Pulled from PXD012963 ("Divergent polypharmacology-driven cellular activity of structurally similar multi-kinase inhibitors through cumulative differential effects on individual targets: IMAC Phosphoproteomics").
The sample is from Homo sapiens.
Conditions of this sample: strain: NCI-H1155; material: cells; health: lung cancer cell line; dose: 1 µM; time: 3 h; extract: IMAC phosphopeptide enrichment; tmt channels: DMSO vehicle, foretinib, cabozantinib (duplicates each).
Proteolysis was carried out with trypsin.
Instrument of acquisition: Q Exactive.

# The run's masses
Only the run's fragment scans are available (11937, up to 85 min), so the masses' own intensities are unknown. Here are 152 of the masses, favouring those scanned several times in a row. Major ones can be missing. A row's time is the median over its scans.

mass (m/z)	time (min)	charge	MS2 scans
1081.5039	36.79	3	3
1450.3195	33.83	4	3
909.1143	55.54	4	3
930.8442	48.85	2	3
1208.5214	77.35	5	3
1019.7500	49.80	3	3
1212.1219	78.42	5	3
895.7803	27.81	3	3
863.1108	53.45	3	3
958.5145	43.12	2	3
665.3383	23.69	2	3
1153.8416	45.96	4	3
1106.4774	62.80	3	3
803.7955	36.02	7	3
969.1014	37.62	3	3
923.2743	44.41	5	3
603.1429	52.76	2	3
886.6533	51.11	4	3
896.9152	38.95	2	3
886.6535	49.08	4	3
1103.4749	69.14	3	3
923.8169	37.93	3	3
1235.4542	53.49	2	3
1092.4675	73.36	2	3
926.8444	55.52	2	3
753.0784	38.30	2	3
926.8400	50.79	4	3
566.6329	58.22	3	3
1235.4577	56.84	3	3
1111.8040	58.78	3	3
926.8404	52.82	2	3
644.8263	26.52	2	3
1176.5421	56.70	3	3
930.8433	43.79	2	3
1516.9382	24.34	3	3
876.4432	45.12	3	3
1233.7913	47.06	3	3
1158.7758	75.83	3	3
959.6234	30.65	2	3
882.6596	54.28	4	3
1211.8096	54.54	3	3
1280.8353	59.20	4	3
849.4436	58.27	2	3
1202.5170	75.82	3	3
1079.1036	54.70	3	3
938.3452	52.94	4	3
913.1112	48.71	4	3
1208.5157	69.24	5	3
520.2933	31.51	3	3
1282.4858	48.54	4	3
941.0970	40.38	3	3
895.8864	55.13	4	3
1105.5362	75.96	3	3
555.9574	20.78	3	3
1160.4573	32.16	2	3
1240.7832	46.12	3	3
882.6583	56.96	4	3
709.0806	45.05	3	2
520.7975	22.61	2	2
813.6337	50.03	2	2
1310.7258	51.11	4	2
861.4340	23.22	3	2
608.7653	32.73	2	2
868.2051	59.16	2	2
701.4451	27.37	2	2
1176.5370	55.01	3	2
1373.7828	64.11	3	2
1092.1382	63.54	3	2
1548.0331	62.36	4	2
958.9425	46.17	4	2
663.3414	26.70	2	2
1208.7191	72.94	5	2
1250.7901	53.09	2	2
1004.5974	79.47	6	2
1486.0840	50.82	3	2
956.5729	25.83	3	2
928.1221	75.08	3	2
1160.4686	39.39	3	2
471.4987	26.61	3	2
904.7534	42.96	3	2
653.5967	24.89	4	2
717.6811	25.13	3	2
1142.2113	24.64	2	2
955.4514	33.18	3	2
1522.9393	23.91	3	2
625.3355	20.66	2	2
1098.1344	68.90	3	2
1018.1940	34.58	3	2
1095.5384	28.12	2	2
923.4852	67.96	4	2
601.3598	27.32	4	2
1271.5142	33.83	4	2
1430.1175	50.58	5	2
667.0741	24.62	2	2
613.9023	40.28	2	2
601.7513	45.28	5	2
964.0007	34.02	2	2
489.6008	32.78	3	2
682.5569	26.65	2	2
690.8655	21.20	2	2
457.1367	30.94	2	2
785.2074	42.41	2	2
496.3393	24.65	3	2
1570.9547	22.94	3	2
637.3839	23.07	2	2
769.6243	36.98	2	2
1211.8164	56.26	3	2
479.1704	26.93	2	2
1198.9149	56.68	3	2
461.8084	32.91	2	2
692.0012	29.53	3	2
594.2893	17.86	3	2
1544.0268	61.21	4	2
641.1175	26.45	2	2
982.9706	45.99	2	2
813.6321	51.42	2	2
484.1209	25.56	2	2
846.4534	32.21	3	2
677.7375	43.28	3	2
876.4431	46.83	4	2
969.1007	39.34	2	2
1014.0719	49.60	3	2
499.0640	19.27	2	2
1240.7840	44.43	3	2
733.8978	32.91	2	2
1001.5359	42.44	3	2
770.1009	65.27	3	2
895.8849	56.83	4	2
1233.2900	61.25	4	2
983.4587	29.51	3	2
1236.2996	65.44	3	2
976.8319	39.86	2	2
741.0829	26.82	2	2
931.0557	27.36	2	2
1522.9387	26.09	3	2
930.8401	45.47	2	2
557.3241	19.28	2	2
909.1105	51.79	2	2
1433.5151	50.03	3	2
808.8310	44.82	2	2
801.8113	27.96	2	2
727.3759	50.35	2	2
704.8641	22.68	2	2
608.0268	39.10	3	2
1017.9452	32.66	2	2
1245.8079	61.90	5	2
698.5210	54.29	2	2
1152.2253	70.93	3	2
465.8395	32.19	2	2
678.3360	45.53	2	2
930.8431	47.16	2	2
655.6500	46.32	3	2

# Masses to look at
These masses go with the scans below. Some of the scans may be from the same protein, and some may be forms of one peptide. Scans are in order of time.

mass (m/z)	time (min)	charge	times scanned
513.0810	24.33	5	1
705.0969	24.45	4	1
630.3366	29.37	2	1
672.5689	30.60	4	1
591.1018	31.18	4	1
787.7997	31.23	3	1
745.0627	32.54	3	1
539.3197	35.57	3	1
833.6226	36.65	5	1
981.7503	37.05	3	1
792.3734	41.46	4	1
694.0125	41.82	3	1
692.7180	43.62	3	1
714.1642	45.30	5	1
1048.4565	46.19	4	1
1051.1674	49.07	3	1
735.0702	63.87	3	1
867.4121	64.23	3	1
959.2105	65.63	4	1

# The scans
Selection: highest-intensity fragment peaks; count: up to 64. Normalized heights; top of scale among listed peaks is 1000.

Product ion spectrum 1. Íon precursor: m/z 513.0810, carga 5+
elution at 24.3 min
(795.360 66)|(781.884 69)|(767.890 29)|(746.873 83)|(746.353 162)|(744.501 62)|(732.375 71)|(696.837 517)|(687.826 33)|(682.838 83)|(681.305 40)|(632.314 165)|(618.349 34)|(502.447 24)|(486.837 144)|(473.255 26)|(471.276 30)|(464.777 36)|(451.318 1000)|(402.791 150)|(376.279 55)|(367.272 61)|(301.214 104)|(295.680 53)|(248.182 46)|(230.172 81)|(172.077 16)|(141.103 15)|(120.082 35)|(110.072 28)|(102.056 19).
Peak annotations: y1 +K(+229.16) 376.279, y2 2+ +K(+229.16) 367.272, y3 2+ +A 402.791, y4 2+ +P 451.318, y4 3+ 301.214, y5 2+ +A 486.837, b10 2+ 681.305, b12 2+ +EV 795.360, b3-H3PO4 471.276, b4-H3PO4 618.349, b10-H3PO4 2+ 632.314, b11-H3PO4 2+ 696.837, b13-H3PO4 2+ 781.884, imm. E 102.056, imm. F 120.082, tag ion 230.172
Ranking:
#1 (+229.16)-T(+79.97)ASFSESRADEVAPAK(+229.16)K(+229.16), 0.45
#2 (+229.16)-TAS(+79.97)FSESRADEVAPAK(+229.16)K(+229.16), 0.35
#3 (+229.16)-TASFS(+79.97)ESRADEVAPAK(+229.16)K(+229.16), 0.10
#4 (+229.16)-TASFSES(+79.97)RADEVAPAK(+229.16)K(+229.16), 0.10
Localization is not certain.

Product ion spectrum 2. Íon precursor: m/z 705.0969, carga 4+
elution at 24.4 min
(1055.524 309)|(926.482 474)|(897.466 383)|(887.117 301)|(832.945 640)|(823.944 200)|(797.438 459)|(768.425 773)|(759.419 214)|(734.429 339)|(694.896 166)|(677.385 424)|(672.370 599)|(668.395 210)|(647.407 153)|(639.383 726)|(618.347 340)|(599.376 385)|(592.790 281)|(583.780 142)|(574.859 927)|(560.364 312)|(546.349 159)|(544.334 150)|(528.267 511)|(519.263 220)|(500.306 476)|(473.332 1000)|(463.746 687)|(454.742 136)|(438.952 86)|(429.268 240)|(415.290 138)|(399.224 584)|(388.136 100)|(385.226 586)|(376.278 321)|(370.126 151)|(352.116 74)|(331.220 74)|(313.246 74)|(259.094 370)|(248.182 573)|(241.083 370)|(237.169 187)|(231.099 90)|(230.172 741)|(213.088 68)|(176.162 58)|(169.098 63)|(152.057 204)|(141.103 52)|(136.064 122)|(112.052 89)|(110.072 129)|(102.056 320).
Peak annotations: y1 +K(+229.16) 376.278, y2 +P 473.332, y2 2+ 237.169, y3 +S 560.364, y5 +SS 734.429, y6 2+ +K(+229.16) 546.349, y7 2+ +G 574.859, y8 2+ +E 639.383, y10 2+ +EE 768.425, y11 2+ +E 832.945, y12 2+ +E 897.466, b2 +(+229.16)-AQ 429.268, b3 +A 500.306, b4 +V 599.376, y9-H2O 2+ 694.896, y10-H2O 2+ 759.419, y11-H2O 2+ 823.944, b5-H3PO4 668.395, b6-H3PO4 797.438, b7-H3PO4 926.482, b8-H3PO4 1055.524, EE-CO internal 231.099, EE-H2O internal 241.083, EE internal 259.094, EEE-H2O internal 370.126, EEE internal 388.136, GK(+229.16) internal 415.290, EGK(+229.16) internal 544.334, imm. E 102.056, tag ion 230.172
Ranking:
#1 (+229.16)-AQAVS(+79.97)EEEEEEEGK(+229.16)SSSPK(+229.16), 0.99

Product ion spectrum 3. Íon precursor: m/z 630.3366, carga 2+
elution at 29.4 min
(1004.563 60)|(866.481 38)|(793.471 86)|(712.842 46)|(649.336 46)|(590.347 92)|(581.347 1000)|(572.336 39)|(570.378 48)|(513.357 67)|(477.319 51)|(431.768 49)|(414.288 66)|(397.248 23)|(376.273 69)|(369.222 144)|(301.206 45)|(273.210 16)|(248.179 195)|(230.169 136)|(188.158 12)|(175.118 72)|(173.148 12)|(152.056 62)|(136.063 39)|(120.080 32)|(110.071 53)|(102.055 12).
Peak annotations: y1 +R 175.118, y3 +PP 369.222, b1 +(+229.16)-A 301.206, b2 +L 414.288, b3 +V 513.357, b4 +G 570.378, y7-H3PO4 649.336, b7-H3PO4 793.471, a1 273.210, parent-H3PO4 2+ 581.347, tag ion 230.169
Ranking:
#1 (+229.16)-ALVGPGS(+79.97)PPR, 0.99

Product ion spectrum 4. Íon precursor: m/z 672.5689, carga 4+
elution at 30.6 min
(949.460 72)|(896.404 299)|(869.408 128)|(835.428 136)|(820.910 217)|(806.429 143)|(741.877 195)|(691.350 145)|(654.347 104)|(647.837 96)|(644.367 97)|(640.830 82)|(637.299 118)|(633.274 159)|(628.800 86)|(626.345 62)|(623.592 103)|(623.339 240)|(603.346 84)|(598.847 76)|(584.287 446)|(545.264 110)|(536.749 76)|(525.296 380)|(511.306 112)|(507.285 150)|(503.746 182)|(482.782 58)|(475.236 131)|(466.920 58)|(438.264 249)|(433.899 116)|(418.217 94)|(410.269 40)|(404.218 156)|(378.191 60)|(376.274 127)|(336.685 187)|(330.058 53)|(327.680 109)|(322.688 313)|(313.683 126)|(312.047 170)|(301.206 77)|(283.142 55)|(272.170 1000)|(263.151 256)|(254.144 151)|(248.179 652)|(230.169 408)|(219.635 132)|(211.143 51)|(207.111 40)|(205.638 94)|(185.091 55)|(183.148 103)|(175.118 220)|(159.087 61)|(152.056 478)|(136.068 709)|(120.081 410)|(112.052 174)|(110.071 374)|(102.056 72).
Peak annotations: y1 +R 175.118, y2 +P 272.170, y10 2+ 633.274, b1 +(+229.16)-A 301.206, b2 +H 438.264, b2 2+ 219.635, b3 +S 525.296, b3 2+ 263.151, b4 2+ +F 336.685, b5 +Y 835.428, b5 2+ 418.217, b6 +N 949.460, b6 2+ 475.236, b7 2+ +G 503.746, y4-H3PO4 511.306, y6-H3PO4 2+ 378.191, y10-H3PO4 2+ 584.287, y11-H3PO4 2+ 640.830, y12-H3PO4 2+ 691.350, y13-H3PO4 2+ 741.877, y15-H3PO4 2+ 820.910, b3-H2O 507.285, b3-H2O 2+ 254.144, b4-H2O 654.347, b4-H2O 2+ 327.680, b8-H2O 2+ 545.264, a2 410.269, LP-CO internal 183.148, LP internal 211.143, imm. E 102.056, imm. H 110.071, imm. F 120.081, tag ion 230.169
Ranking:
#1 (+229.16)-AHSFYNGTTTLPISDEDRT(+79.97)PR, 0.98

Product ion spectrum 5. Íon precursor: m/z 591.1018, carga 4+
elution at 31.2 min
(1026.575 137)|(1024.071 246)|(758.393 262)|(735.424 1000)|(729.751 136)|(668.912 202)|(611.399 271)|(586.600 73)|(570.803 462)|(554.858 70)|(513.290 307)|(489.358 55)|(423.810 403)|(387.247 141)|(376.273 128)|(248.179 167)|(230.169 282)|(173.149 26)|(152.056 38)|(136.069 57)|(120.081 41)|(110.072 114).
Peak annotations: y1 +K(+229.16) 376.273, y2 +L 489.358, y3 2+ +K(+229.16) 423.810, y5 2+ +FD 554.858, y6 2+ +I 611.399, y7 2+ +D 668.912, b3 2+ +(+229.16)-GK(+229.16)E 387.247, b5 2+ +HD 513.290, b6 2+ +D 570.803, b9 2+ +IFD 758.393, parent-H2O 4+ 586.600, imm. H 110.072, imm. F 120.081, tag ion 230.169
Ranking:
#1 (+229.16)-GK(+229.16)EHDDIFDK(+229.16)LK(+229.16), 0.99

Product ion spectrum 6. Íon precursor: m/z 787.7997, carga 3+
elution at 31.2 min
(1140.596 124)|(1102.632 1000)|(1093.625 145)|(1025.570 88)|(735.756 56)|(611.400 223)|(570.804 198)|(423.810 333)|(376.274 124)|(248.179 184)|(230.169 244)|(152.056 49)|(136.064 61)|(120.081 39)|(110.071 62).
Same neutral mass as scan 5, in a different charge state and at about the same time. The peaks in common include that scan's b6 2+, y1, y3 2+ and y6 2+.
Peak annotations: y1 +K(+229.16) 376.274, y3 2+ +K(+229.16)L 423.810, y6 2+ +IFD 611.400, b5 1025.570, b6 +D 1140.596, b6 2+ 570.804, imm. H 110.071, imm. F 120.081, tag ion 230.169
Ranking:
#1 (+229.16)-GK(+229.16)EHDDIFDK(+229.16)LK(+229.16), 0.90

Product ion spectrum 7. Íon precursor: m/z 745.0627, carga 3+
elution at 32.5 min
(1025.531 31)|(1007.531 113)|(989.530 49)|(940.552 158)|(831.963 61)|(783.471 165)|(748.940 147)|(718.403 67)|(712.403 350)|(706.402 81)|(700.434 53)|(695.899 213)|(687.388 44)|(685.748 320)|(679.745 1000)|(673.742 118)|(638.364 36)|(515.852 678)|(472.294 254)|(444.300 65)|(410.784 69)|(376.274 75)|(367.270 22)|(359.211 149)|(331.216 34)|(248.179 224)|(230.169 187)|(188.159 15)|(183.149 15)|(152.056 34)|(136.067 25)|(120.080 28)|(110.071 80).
Peak annotations: y1 +K(+229.16) 376.274, y2 2+ +K(+229.16) 367.270, y3 2+ +S 410.784, y5 2+ +PI 515.852, b1 +(+229.16)-E 359.211, b2 +I 472.294, y9-H3PO4 2+ 700.434, b4-H3PO4 638.364, a1 331.216, a2 444.300, parent-H3PO4 3+ 712.403, tag ion 230.169
Ranking:
#1 (+229.16)-EIPS(+79.97)ATQS(+79.97)PISK(+229.16)K(+229.16), 0.80
#2 (+229.16)-EIPS(+79.97)AT(+79.97)QSPISK(+229.16)K(+229.16), 0.15
Localization is not certain.

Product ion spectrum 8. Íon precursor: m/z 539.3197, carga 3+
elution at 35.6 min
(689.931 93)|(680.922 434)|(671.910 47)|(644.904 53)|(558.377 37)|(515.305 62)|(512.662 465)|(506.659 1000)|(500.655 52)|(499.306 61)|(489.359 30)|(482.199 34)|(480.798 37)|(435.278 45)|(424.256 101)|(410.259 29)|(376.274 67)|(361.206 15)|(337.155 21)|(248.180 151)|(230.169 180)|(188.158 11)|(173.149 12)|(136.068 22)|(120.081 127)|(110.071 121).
Peak annotations: y1 +K(+229.16) 376.274, y2 +L 489.359, b1 +(+229.16)-M 361.206, b3 2+ +K(+229.16)E 424.256, b4 2+ +L 480.798, y3-H3PO4 558.377, b5-H3PO4 2+ 515.305, parent-H3PO4 3+ 506.659, tag ion 230.169
Ranking:
#1 (+229.16)-MK(+229.16)ELS(+79.97)LK(+229.16), 0.99

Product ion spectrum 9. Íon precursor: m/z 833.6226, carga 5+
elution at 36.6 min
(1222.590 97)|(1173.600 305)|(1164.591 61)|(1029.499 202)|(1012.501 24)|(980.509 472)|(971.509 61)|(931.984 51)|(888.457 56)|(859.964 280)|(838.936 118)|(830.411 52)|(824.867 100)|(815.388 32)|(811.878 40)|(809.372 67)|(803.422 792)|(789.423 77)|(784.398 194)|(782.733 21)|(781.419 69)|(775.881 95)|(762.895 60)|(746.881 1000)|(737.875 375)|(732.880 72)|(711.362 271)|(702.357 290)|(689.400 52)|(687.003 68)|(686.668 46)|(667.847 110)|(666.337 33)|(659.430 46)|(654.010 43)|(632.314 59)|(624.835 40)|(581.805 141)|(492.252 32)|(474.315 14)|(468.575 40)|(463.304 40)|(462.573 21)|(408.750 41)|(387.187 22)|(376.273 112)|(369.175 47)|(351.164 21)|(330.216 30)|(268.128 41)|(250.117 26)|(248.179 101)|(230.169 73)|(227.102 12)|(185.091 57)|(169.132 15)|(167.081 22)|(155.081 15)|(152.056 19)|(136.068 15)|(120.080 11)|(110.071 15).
Peak annotations: y1 +K(+229.16) 376.273, y4 2+ +VK(+229.16)D 474.315, y8 2+ 689.400, y10 2+ +S(+79.97)D 830.411, y14 2+ 1029.499, y14 3+ 686.668, y18 2+ 1222.590, y18 3+ 815.388, b3 2+ +(+229.16)-NK(+229.16)D 408.750, b7 2+ 581.805, b9 2+ +TA 667.847, b10 2+ +S 711.362, b11 2+ +A 746.881, b12 2+ +I 803.422, b13 2+ +I 859.964, y10-H3PO4 2+ 781.419, y11-H3PO4 2+ 838.936, y13-H3PO4 2+ 931.984, y14-H3PO4 2+ 980.509, y18-H3PO4 2+ 1173.600, b10-H2O 2+ 702.357, b11-H2O 2+ 737.875, PS-H2O internal 167.081, PS internal 185.091, PSTT internal 387.187, tag ion 230.169, y14 3+ isotope 687.003
Ranking:
#1 (+229.16)-NK(+229.16)DSGSDTASAIIPSTTPSVDS(+79.97)DDESVVK(+229.16)DK(+229.16) via the M+2 peak, 0.80
#2 (+229.16)-NK(+229.16)DSGSDTASAIIPSTTPSVDSDDES(+79.97)VVK(+229.16)DK(+229.16) via the M+2 peak, 0.10
Localization is not certain.

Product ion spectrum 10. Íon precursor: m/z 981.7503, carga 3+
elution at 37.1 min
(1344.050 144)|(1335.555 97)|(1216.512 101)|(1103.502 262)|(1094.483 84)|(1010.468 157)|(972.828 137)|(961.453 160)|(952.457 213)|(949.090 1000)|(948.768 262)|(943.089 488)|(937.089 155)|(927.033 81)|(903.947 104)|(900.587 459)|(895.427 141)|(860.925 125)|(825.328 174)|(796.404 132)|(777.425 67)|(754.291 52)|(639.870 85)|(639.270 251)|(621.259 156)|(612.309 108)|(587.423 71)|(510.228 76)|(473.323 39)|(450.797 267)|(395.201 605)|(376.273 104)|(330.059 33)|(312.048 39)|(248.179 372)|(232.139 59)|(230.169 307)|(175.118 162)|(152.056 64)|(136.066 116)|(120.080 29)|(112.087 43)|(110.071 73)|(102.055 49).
Peak annotations: no ion series assigned
Ranking: unidentified

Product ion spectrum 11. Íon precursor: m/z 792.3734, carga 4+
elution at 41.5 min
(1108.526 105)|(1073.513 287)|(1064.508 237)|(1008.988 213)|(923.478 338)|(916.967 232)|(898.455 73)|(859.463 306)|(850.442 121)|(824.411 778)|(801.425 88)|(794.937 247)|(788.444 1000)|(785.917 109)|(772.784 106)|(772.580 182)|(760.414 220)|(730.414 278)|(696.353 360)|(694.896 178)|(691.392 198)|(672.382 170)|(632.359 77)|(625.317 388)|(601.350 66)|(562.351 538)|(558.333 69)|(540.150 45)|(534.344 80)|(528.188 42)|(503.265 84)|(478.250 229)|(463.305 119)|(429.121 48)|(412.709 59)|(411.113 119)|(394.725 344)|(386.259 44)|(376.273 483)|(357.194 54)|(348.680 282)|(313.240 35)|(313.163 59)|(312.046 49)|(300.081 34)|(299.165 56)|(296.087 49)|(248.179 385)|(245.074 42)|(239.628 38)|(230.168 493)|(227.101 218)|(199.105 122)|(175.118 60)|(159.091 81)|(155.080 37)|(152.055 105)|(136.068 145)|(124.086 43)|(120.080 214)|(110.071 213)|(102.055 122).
Peak annotations: y1 +K(+229.16) 376.273, y2 +W 562.351, y3 +E 691.392, y4 +P 788.444, y4 2+ 394.725, y7 2+ +K(+229.16)NE 694.896, y8 2+ +A 730.414, y9 2+ +E 794.937, y10 2+ +E 859.463, y11 2+ +D 916.967, b2 +(+229.16)-TM(+15.99) 478.250, b3 +F 625.317, b4 +A 696.353, b5 +Q 824.411, b6 +V 923.478, y10-H2O 2+ 850.442, y13-H3PO4 2+ 1008.988, y14-H3PO4 2+ 1073.513, b4-CH4SO 632.359, b5-CH4SO 760.414, EP-CO internal 199.105, EP internal 227.101, DE internal 245.074, K(+229.16)NE internal 601.350, EAK(+229.16)N internal 672.382, imm. E 102.055, imm. F 120.080, imm. W 159.091, tag ion 230.168
Ranking:
#1 (+229.16)-TM(+15.99)FAQVES(+79.97)DDEEAK(+229.16)NEPEWK(+229.16), 0.99

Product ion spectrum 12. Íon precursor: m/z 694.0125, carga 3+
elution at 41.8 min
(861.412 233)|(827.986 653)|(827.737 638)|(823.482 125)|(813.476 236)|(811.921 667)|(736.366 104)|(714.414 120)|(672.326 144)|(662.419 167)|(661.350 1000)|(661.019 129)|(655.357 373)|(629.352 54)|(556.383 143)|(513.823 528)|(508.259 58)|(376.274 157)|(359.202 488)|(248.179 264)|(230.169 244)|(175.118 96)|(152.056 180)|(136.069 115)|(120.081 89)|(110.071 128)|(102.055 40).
Peak annotations: y1 +R 175.118, y3 +PS 359.202, y6 +PTD 672.326, b2 +(+229.16)-YD 508.259, b4 +LD 736.366, b7-H3PO4 2+ 655.357, b10-H3PO4 2+ 811.921, parent-H3PO4 3+ 661.019, imm. F 120.081, tag ion 230.169, parent-H3PO4 3+ isotope 661.350
Ranking:
#1 (+229.16)-YDLDFK(+229.16)S(+79.97)PTDPSR via the M+1 peak, 0.85

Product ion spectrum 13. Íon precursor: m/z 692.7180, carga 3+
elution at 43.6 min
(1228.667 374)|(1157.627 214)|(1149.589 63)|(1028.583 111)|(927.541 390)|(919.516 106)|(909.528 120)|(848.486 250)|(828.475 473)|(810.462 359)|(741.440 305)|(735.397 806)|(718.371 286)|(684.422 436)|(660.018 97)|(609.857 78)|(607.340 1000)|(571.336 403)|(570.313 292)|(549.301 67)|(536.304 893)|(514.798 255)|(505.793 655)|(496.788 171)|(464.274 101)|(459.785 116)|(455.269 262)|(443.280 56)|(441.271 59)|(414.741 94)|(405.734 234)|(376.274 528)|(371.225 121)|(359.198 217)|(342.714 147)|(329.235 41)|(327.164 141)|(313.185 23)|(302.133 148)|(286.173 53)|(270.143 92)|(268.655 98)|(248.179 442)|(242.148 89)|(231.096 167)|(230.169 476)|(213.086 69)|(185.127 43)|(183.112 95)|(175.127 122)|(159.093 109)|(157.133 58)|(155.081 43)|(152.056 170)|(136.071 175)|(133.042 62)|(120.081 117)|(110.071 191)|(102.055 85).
Peak annotations: y1 +K(+229.16) 376.274, y2 +C(+57.02) 536.304, y2 2+ 268.655, y3 +A 607.340, y4 +Q 735.397, y5 +I 848.486, y6 +A 919.516, b1 +(+229.16)-V 329.235, b2 +N 443.280, b3 +Q 571.336, b4 +I 684.422, b5 +G 741.440, b6 +S 828.475, b7 +V 927.541, b8 +T 1028.583, b9 +E 1157.627, b10 +A 1228.667, y4-NH3 718.371, b6-H2O 810.462, b7-H2O 909.528, AI-CO internal 157.133, AI internal 185.127, TE-H2O internal 213.086, TE internal 231.096, QI internal 242.148, TEA internal 302.133, AIQ internal 313.185, imm. E 102.055, imm. C(cam) 133.042, tag ion 230.169
Ranking:
#1 (+229.16)-VNQIGSVTEAIQAC(+57.02)K(+229.16), 0.99

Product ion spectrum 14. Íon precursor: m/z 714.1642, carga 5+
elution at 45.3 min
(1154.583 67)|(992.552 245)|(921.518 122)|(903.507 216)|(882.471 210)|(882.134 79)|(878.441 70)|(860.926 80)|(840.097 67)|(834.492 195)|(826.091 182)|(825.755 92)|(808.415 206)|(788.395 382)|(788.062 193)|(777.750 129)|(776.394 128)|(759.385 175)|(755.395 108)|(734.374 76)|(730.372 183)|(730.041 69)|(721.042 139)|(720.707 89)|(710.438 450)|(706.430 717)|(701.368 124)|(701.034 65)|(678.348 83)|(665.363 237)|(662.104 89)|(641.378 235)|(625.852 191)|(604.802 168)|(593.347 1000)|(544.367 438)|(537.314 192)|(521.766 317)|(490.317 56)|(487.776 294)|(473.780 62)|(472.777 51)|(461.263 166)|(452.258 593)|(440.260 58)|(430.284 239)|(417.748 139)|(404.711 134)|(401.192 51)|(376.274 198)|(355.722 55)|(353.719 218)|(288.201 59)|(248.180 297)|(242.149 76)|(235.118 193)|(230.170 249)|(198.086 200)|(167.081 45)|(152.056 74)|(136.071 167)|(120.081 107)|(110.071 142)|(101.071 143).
Peak annotations: y1 +K(+229.16) 376.274, y3 +PA 544.367, y5 +PS(+79.97) 808.415, y5 2+ 404.711, y7 2+ +PH 521.766, b2 +(+229.16)-TV 430.284, b3 +Y 593.347, b4 +L 706.430, b5 +Q 834.492, b6 +S 921.518, b7 +A 992.552, y5-H3PO4 710.438, y5-H3PO4 2+ 355.722, y7-H3PO4 2+ 472.777, y9-H3PO4 2+ 604.802, b6-H2O 903.507, PH internal 235.118, LQ internal 242.149, imm. Q 101.071, imm. H 110.071, imm. F 120.081, tag ion 230.170
Ranking:
#1 (+229.16)-TVYLQSALSSSTSAEK(+229.16)FPS(+79.97)PHPS(+79.97)PAK(+229.16) via the M+2 peak, 0.85

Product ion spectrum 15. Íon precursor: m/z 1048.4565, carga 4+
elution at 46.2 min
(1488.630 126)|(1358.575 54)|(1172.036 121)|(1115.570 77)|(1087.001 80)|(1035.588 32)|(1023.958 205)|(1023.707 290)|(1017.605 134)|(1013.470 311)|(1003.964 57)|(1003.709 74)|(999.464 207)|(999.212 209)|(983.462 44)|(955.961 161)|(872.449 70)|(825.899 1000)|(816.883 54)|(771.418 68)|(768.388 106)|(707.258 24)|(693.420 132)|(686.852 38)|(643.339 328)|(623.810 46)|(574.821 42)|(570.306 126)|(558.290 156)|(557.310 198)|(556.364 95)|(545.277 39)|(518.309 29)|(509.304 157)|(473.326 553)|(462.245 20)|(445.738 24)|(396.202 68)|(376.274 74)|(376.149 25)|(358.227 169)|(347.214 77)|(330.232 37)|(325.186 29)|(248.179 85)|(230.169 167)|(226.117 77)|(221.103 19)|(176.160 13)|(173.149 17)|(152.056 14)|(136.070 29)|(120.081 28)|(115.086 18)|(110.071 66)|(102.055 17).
Peak annotations: y1 +K(+229.16) 376.274, y2 +P 473.326, y4 2+ +HT(+79.97) 396.202, y5 2+ +V 445.738, y7 +PQ 1115.570, y7 2+ 558.290, y8 2+ +M 623.810, b1 +(+229.16)-Q 358.227, b3 +PD 570.306, b8 2+ 643.339, b9 2+ +S 686.852, b10 2+ +Y 768.388, b11 2+ +D 825.899, b13 2+ +PY 955.961, b14 2+ +D 1013.470, b15 2+ +F 1087.001, y3-H3PO4 556.364, y4-H3PO4 693.420, y4-H3PO4 2+ 347.214, y5-H2O 872.449, y7-H3PO4 1017.605, y7-H3PO4 2+ 509.304, y8-H3PO4 2+ 574.821, b22-H3PO4 2+ 1488.630, a1 330.232, PQ internal 226.117, PQV internal 325.186, YDP internal 376.149, PQVH internal 462.245, imm. E 102.055, imm. H 110.071, imm. F 120.081, tag ion 230.169
Ranking:
#1 (+229.16)-QPDAK(+229.16)DGDSYDPYDFS(+79.97)DTEEEMPQVHT(+79.97)PK(+229.16) via the M+2 peak, 0.60
#2 (+229.16)-QPDAK(+229.16)DGDSYDPYDFSDT(+79.97)EEEMPQVHT(+79.97)PK(+229.16) via the M+2 peak, 0.40
Localization is not certain.

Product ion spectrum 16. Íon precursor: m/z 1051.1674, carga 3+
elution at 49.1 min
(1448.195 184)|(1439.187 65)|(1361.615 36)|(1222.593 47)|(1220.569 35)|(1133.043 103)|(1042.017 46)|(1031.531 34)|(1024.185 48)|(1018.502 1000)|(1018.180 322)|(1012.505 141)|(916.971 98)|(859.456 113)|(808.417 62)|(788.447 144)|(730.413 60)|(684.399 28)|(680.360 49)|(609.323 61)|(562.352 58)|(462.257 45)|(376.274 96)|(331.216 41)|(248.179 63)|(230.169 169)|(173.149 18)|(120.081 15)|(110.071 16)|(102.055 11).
Peak annotations: y1 +K(+229.16) 376.274, y2 +W 562.352, y4 +PE 788.447, y6 +NE 1031.531, y8 2+ +AK(+229.16) 730.413, y10 2+ +EE 859.456, y11 2+ +D 916.971, b1 +(+229.16)-T 331.216, b2 +M 462.257, b3 +F 609.323, b4 +A 680.360, b5 +Q 808.417, y17-H3PO4 2+ 1222.593, b9-H3PO4 1220.569, b16-H3PO4 2+ 1133.043, parent-H3PO4 3+ 1018.180, imm. E 102.055, imm. F 120.081, tag ion 230.169
Ranking:
#1 (+229.16)-TMFAQVES(+79.97)DDEEAK(+229.16)NEPEWK(+229.16) via the M+1 peak, 0.99

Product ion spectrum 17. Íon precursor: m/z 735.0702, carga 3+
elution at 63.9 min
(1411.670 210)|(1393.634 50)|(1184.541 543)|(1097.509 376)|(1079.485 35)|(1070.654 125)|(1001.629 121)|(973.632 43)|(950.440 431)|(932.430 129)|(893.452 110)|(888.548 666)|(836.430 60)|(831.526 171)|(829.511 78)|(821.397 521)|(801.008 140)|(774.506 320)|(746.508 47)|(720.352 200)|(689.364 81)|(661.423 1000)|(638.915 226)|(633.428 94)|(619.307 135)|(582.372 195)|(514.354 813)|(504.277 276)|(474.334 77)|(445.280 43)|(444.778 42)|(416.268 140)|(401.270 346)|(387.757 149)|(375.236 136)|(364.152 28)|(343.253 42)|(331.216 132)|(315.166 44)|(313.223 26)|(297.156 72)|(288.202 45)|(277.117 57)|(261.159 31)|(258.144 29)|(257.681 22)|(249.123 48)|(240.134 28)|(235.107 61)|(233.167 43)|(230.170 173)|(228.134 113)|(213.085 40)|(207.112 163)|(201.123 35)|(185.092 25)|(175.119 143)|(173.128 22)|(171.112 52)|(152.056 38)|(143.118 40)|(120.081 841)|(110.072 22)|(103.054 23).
Peak annotations: no ion series assigned
Ranking: no peptide assigned

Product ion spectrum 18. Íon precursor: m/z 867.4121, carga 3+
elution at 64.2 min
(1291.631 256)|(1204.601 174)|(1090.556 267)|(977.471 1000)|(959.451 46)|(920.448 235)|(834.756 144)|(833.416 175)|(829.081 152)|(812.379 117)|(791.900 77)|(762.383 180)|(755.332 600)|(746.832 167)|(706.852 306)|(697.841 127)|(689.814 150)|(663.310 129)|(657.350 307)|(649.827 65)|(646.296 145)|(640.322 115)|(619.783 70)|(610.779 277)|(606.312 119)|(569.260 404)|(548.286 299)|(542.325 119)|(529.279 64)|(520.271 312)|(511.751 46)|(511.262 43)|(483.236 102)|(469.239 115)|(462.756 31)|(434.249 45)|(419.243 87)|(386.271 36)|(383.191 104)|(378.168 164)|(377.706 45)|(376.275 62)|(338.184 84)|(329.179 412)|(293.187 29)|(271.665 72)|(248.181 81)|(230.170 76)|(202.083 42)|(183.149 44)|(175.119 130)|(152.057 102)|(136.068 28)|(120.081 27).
Peak annotations: y1 +R 175.119, y3 +LM 419.243, y4 +E 548.286, y5 +D 663.310, y6 +V 762.383, y7 +A 833.416, y8 +S 920.448, y9 +G 977.471, y10 +L 1090.556, y11 +N 1204.601, y12 +S 1291.631, b1 +(+229.16)-R 386.271, b4 +S(+79.97)SD 755.332, b4 2+ 378.168, b6 2+ +PL 483.236, b7 2+ +G 511.751, b8 2+ +D 569.260, b9 2+ +T 619.783, b13 2+ 812.379, b3-H3PO4 542.325, b3-H3PO4 2+ 271.665, b4-H3PO4 657.350, b4-H3PO4 2+ 329.179, b5-H3PO4 2+ 377.706, b6-H3PO4 2+ 434.249, b7-H3PO4 2+ 462.756, b8-H3PO4 2+ 520.271, b9-H2O 2+ 610.779, b10-H3PO4 2+ 606.312, b11-H3PO4 2+ 649.827, b11-H2O 2+ 689.814, b12-H3PO4 2+ 706.852, b12-H2O 2+ 746.832, b14-H3PO4 2+ 791.900, parent-H3PO4 3+ 834.756, SN internal 202.083, DPLG internal 383.191, tag ion 230.170
Ranking:
#1 (+229.16)-RS(+79.97)SDPLGDTASNLGSAVDELMR, 0.60
#2 (+229.16)-RSS(+79.97)DPLGDTASNLGSAVDELMR, 0.40
Localization is not certain.

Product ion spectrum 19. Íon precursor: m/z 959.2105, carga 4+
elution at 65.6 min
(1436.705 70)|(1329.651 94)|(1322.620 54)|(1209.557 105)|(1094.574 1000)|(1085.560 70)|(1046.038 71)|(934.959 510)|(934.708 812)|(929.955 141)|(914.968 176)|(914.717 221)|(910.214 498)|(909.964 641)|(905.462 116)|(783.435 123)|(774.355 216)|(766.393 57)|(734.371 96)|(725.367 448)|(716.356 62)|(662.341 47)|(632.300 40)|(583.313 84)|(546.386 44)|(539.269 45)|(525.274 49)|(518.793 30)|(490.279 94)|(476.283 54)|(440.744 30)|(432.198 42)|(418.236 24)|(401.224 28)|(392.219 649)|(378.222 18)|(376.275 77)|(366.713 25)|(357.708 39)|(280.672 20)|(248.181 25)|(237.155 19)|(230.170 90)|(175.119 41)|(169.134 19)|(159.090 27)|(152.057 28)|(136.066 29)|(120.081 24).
Peak annotations: y1 +R 175.119, y4 +ALM 490.279, y6 +FE 766.393, y10 1209.557, y16 2+ 1094.574, b2 2+ +(+229.16)-SR 237.155, b3 2+ +S 280.672, b5 2+ +PG 357.708, b8 2+ +S(+79.97)PV 539.269, b10 2+ +GE 632.300, y16-H2O 2+ 1085.560, y22-H3PO4 2+ 1329.651, b6-H3PO4 783.435, b6-H3PO4 2+ 392.219, b6-H2O 2+ 432.198, b7-H3PO4 2+ 440.744, b9-H3PO4 2+ 518.793, b10-H3PO4 2+ 583.313, b12-H3PO4 2+ 662.341, b14-H3PO4 2+ 774.355, imm. F 120.081, imm. W 159.090, tag ion 230.170
Ranking:
#1 (+229.16)-SRSPGS(+79.97)PVGEGTGS(+79.97)PPK(+229.16)WQIGEQEFEALMR via the M+1 peak, 0.90

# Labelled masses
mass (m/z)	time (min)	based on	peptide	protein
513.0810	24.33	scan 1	(+229.16)-T(+79.97)ASFSESRADEVAPAK(+229.16)K(+229.16) (site uncertain)	ACLY
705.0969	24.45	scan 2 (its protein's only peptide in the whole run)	(+229.16)-AQAVS(+79.97)EEEEEEEGK(+229.16)SSSPK(+229.16)	DDX24 (rests on one peptide)
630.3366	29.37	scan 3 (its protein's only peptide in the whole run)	(+229.16)-ALVGPGS(+79.97)PPR	KCNH2 (rests on one peptide)
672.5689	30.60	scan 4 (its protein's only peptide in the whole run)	(+229.16)-AHSFYNGTTTLPISDEDRT(+79.97)PR	GMPS (rests on one peptide)
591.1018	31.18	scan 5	(+229.16)-GK(+229.16)EHDDIFDK(+229.16)LK(+229.16)	OPA1
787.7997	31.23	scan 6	(+229.16)-GK(+229.16)EHDDIFDK(+229.16)LK(+229.16)	OPA1
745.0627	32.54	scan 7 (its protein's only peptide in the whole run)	(+229.16)-EIPS(+79.97)ATQS(+79.97)PISK(+229.16)K(+229.16) (site uncertain)	MYBBP1A (rests on one peptide)
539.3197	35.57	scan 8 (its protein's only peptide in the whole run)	(+229.16)-MK(+229.16)ELS(+79.97)LK(+229.16)	MTCL3 (or a close relative) (rests on one peptide)
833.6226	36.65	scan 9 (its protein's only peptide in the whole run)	(+229.16)-NK(+229.16)DSGSDTASAIIPSTTPSVDS(+79.97)DDESVVK(+229.16)DK(+229.16) via the M+2 peak (site uncertain)	RAB11FIP1 (rests on one peptide)
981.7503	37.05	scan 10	unlabelled	-
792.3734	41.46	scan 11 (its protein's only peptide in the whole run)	(+229.16)-TM(+15.99)FAQVES(+79.97)DDEEAK(+229.16)NEPEWK(+229.16)	WDR70 (rests on one peptide)
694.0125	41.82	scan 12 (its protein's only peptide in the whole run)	(+229.16)-YDLDFK(+229.16)S(+79.97)PTDPSR via the M+1 peak	ENO2 (rests on one peptide)
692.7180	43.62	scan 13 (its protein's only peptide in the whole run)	(+229.16)-VNQIGSVTEAIQAC(+57.02)K(+229.16)	ENO2 (rests on one peptide)
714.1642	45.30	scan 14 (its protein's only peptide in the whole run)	(+229.16)-TVYLQSALSSSTSAEK(+229.16)FPS(+79.97)PHPS(+79.97)PAK(+229.16) via the M+2 peak	EI24 (rests on one peptide)
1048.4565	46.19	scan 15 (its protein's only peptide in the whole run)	(+229.16)-QPDAK(+229.16)DGDSYDPYDFS(+79.97)DTEEEMPQVHT(+79.97)PK(+229.16) via the M+2 peak (site uncertain)	MCM3 (rests on one peptide)
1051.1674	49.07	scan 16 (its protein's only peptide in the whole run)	(+229.16)-TMFAQVES(+79.97)DDEEAK(+229.16)NEPEWK(+229.16) via the M+1 peak	WDR70 (rests on one peptide)
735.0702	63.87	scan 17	unlabelled	-
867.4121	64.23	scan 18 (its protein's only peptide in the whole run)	(+229.16)-RS(+79.97)SDPLGDTASNLGSAVDELMR (site uncertain)	HUWE1 (rests on one peptide)
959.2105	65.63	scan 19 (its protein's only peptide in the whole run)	(+229.16)-SRSPGS(+79.97)PVGEGTGS(+79.97)PPK(+229.16)WQIGEQEFEALMR via the M+1 peak	ADD1 (rests on one peptide)

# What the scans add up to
- Scans 12 and 13: 2 peptides of Gamma-enolase (ENO2, P09104). These scans cover residues 257-269 and 344-358 of its 434 residues.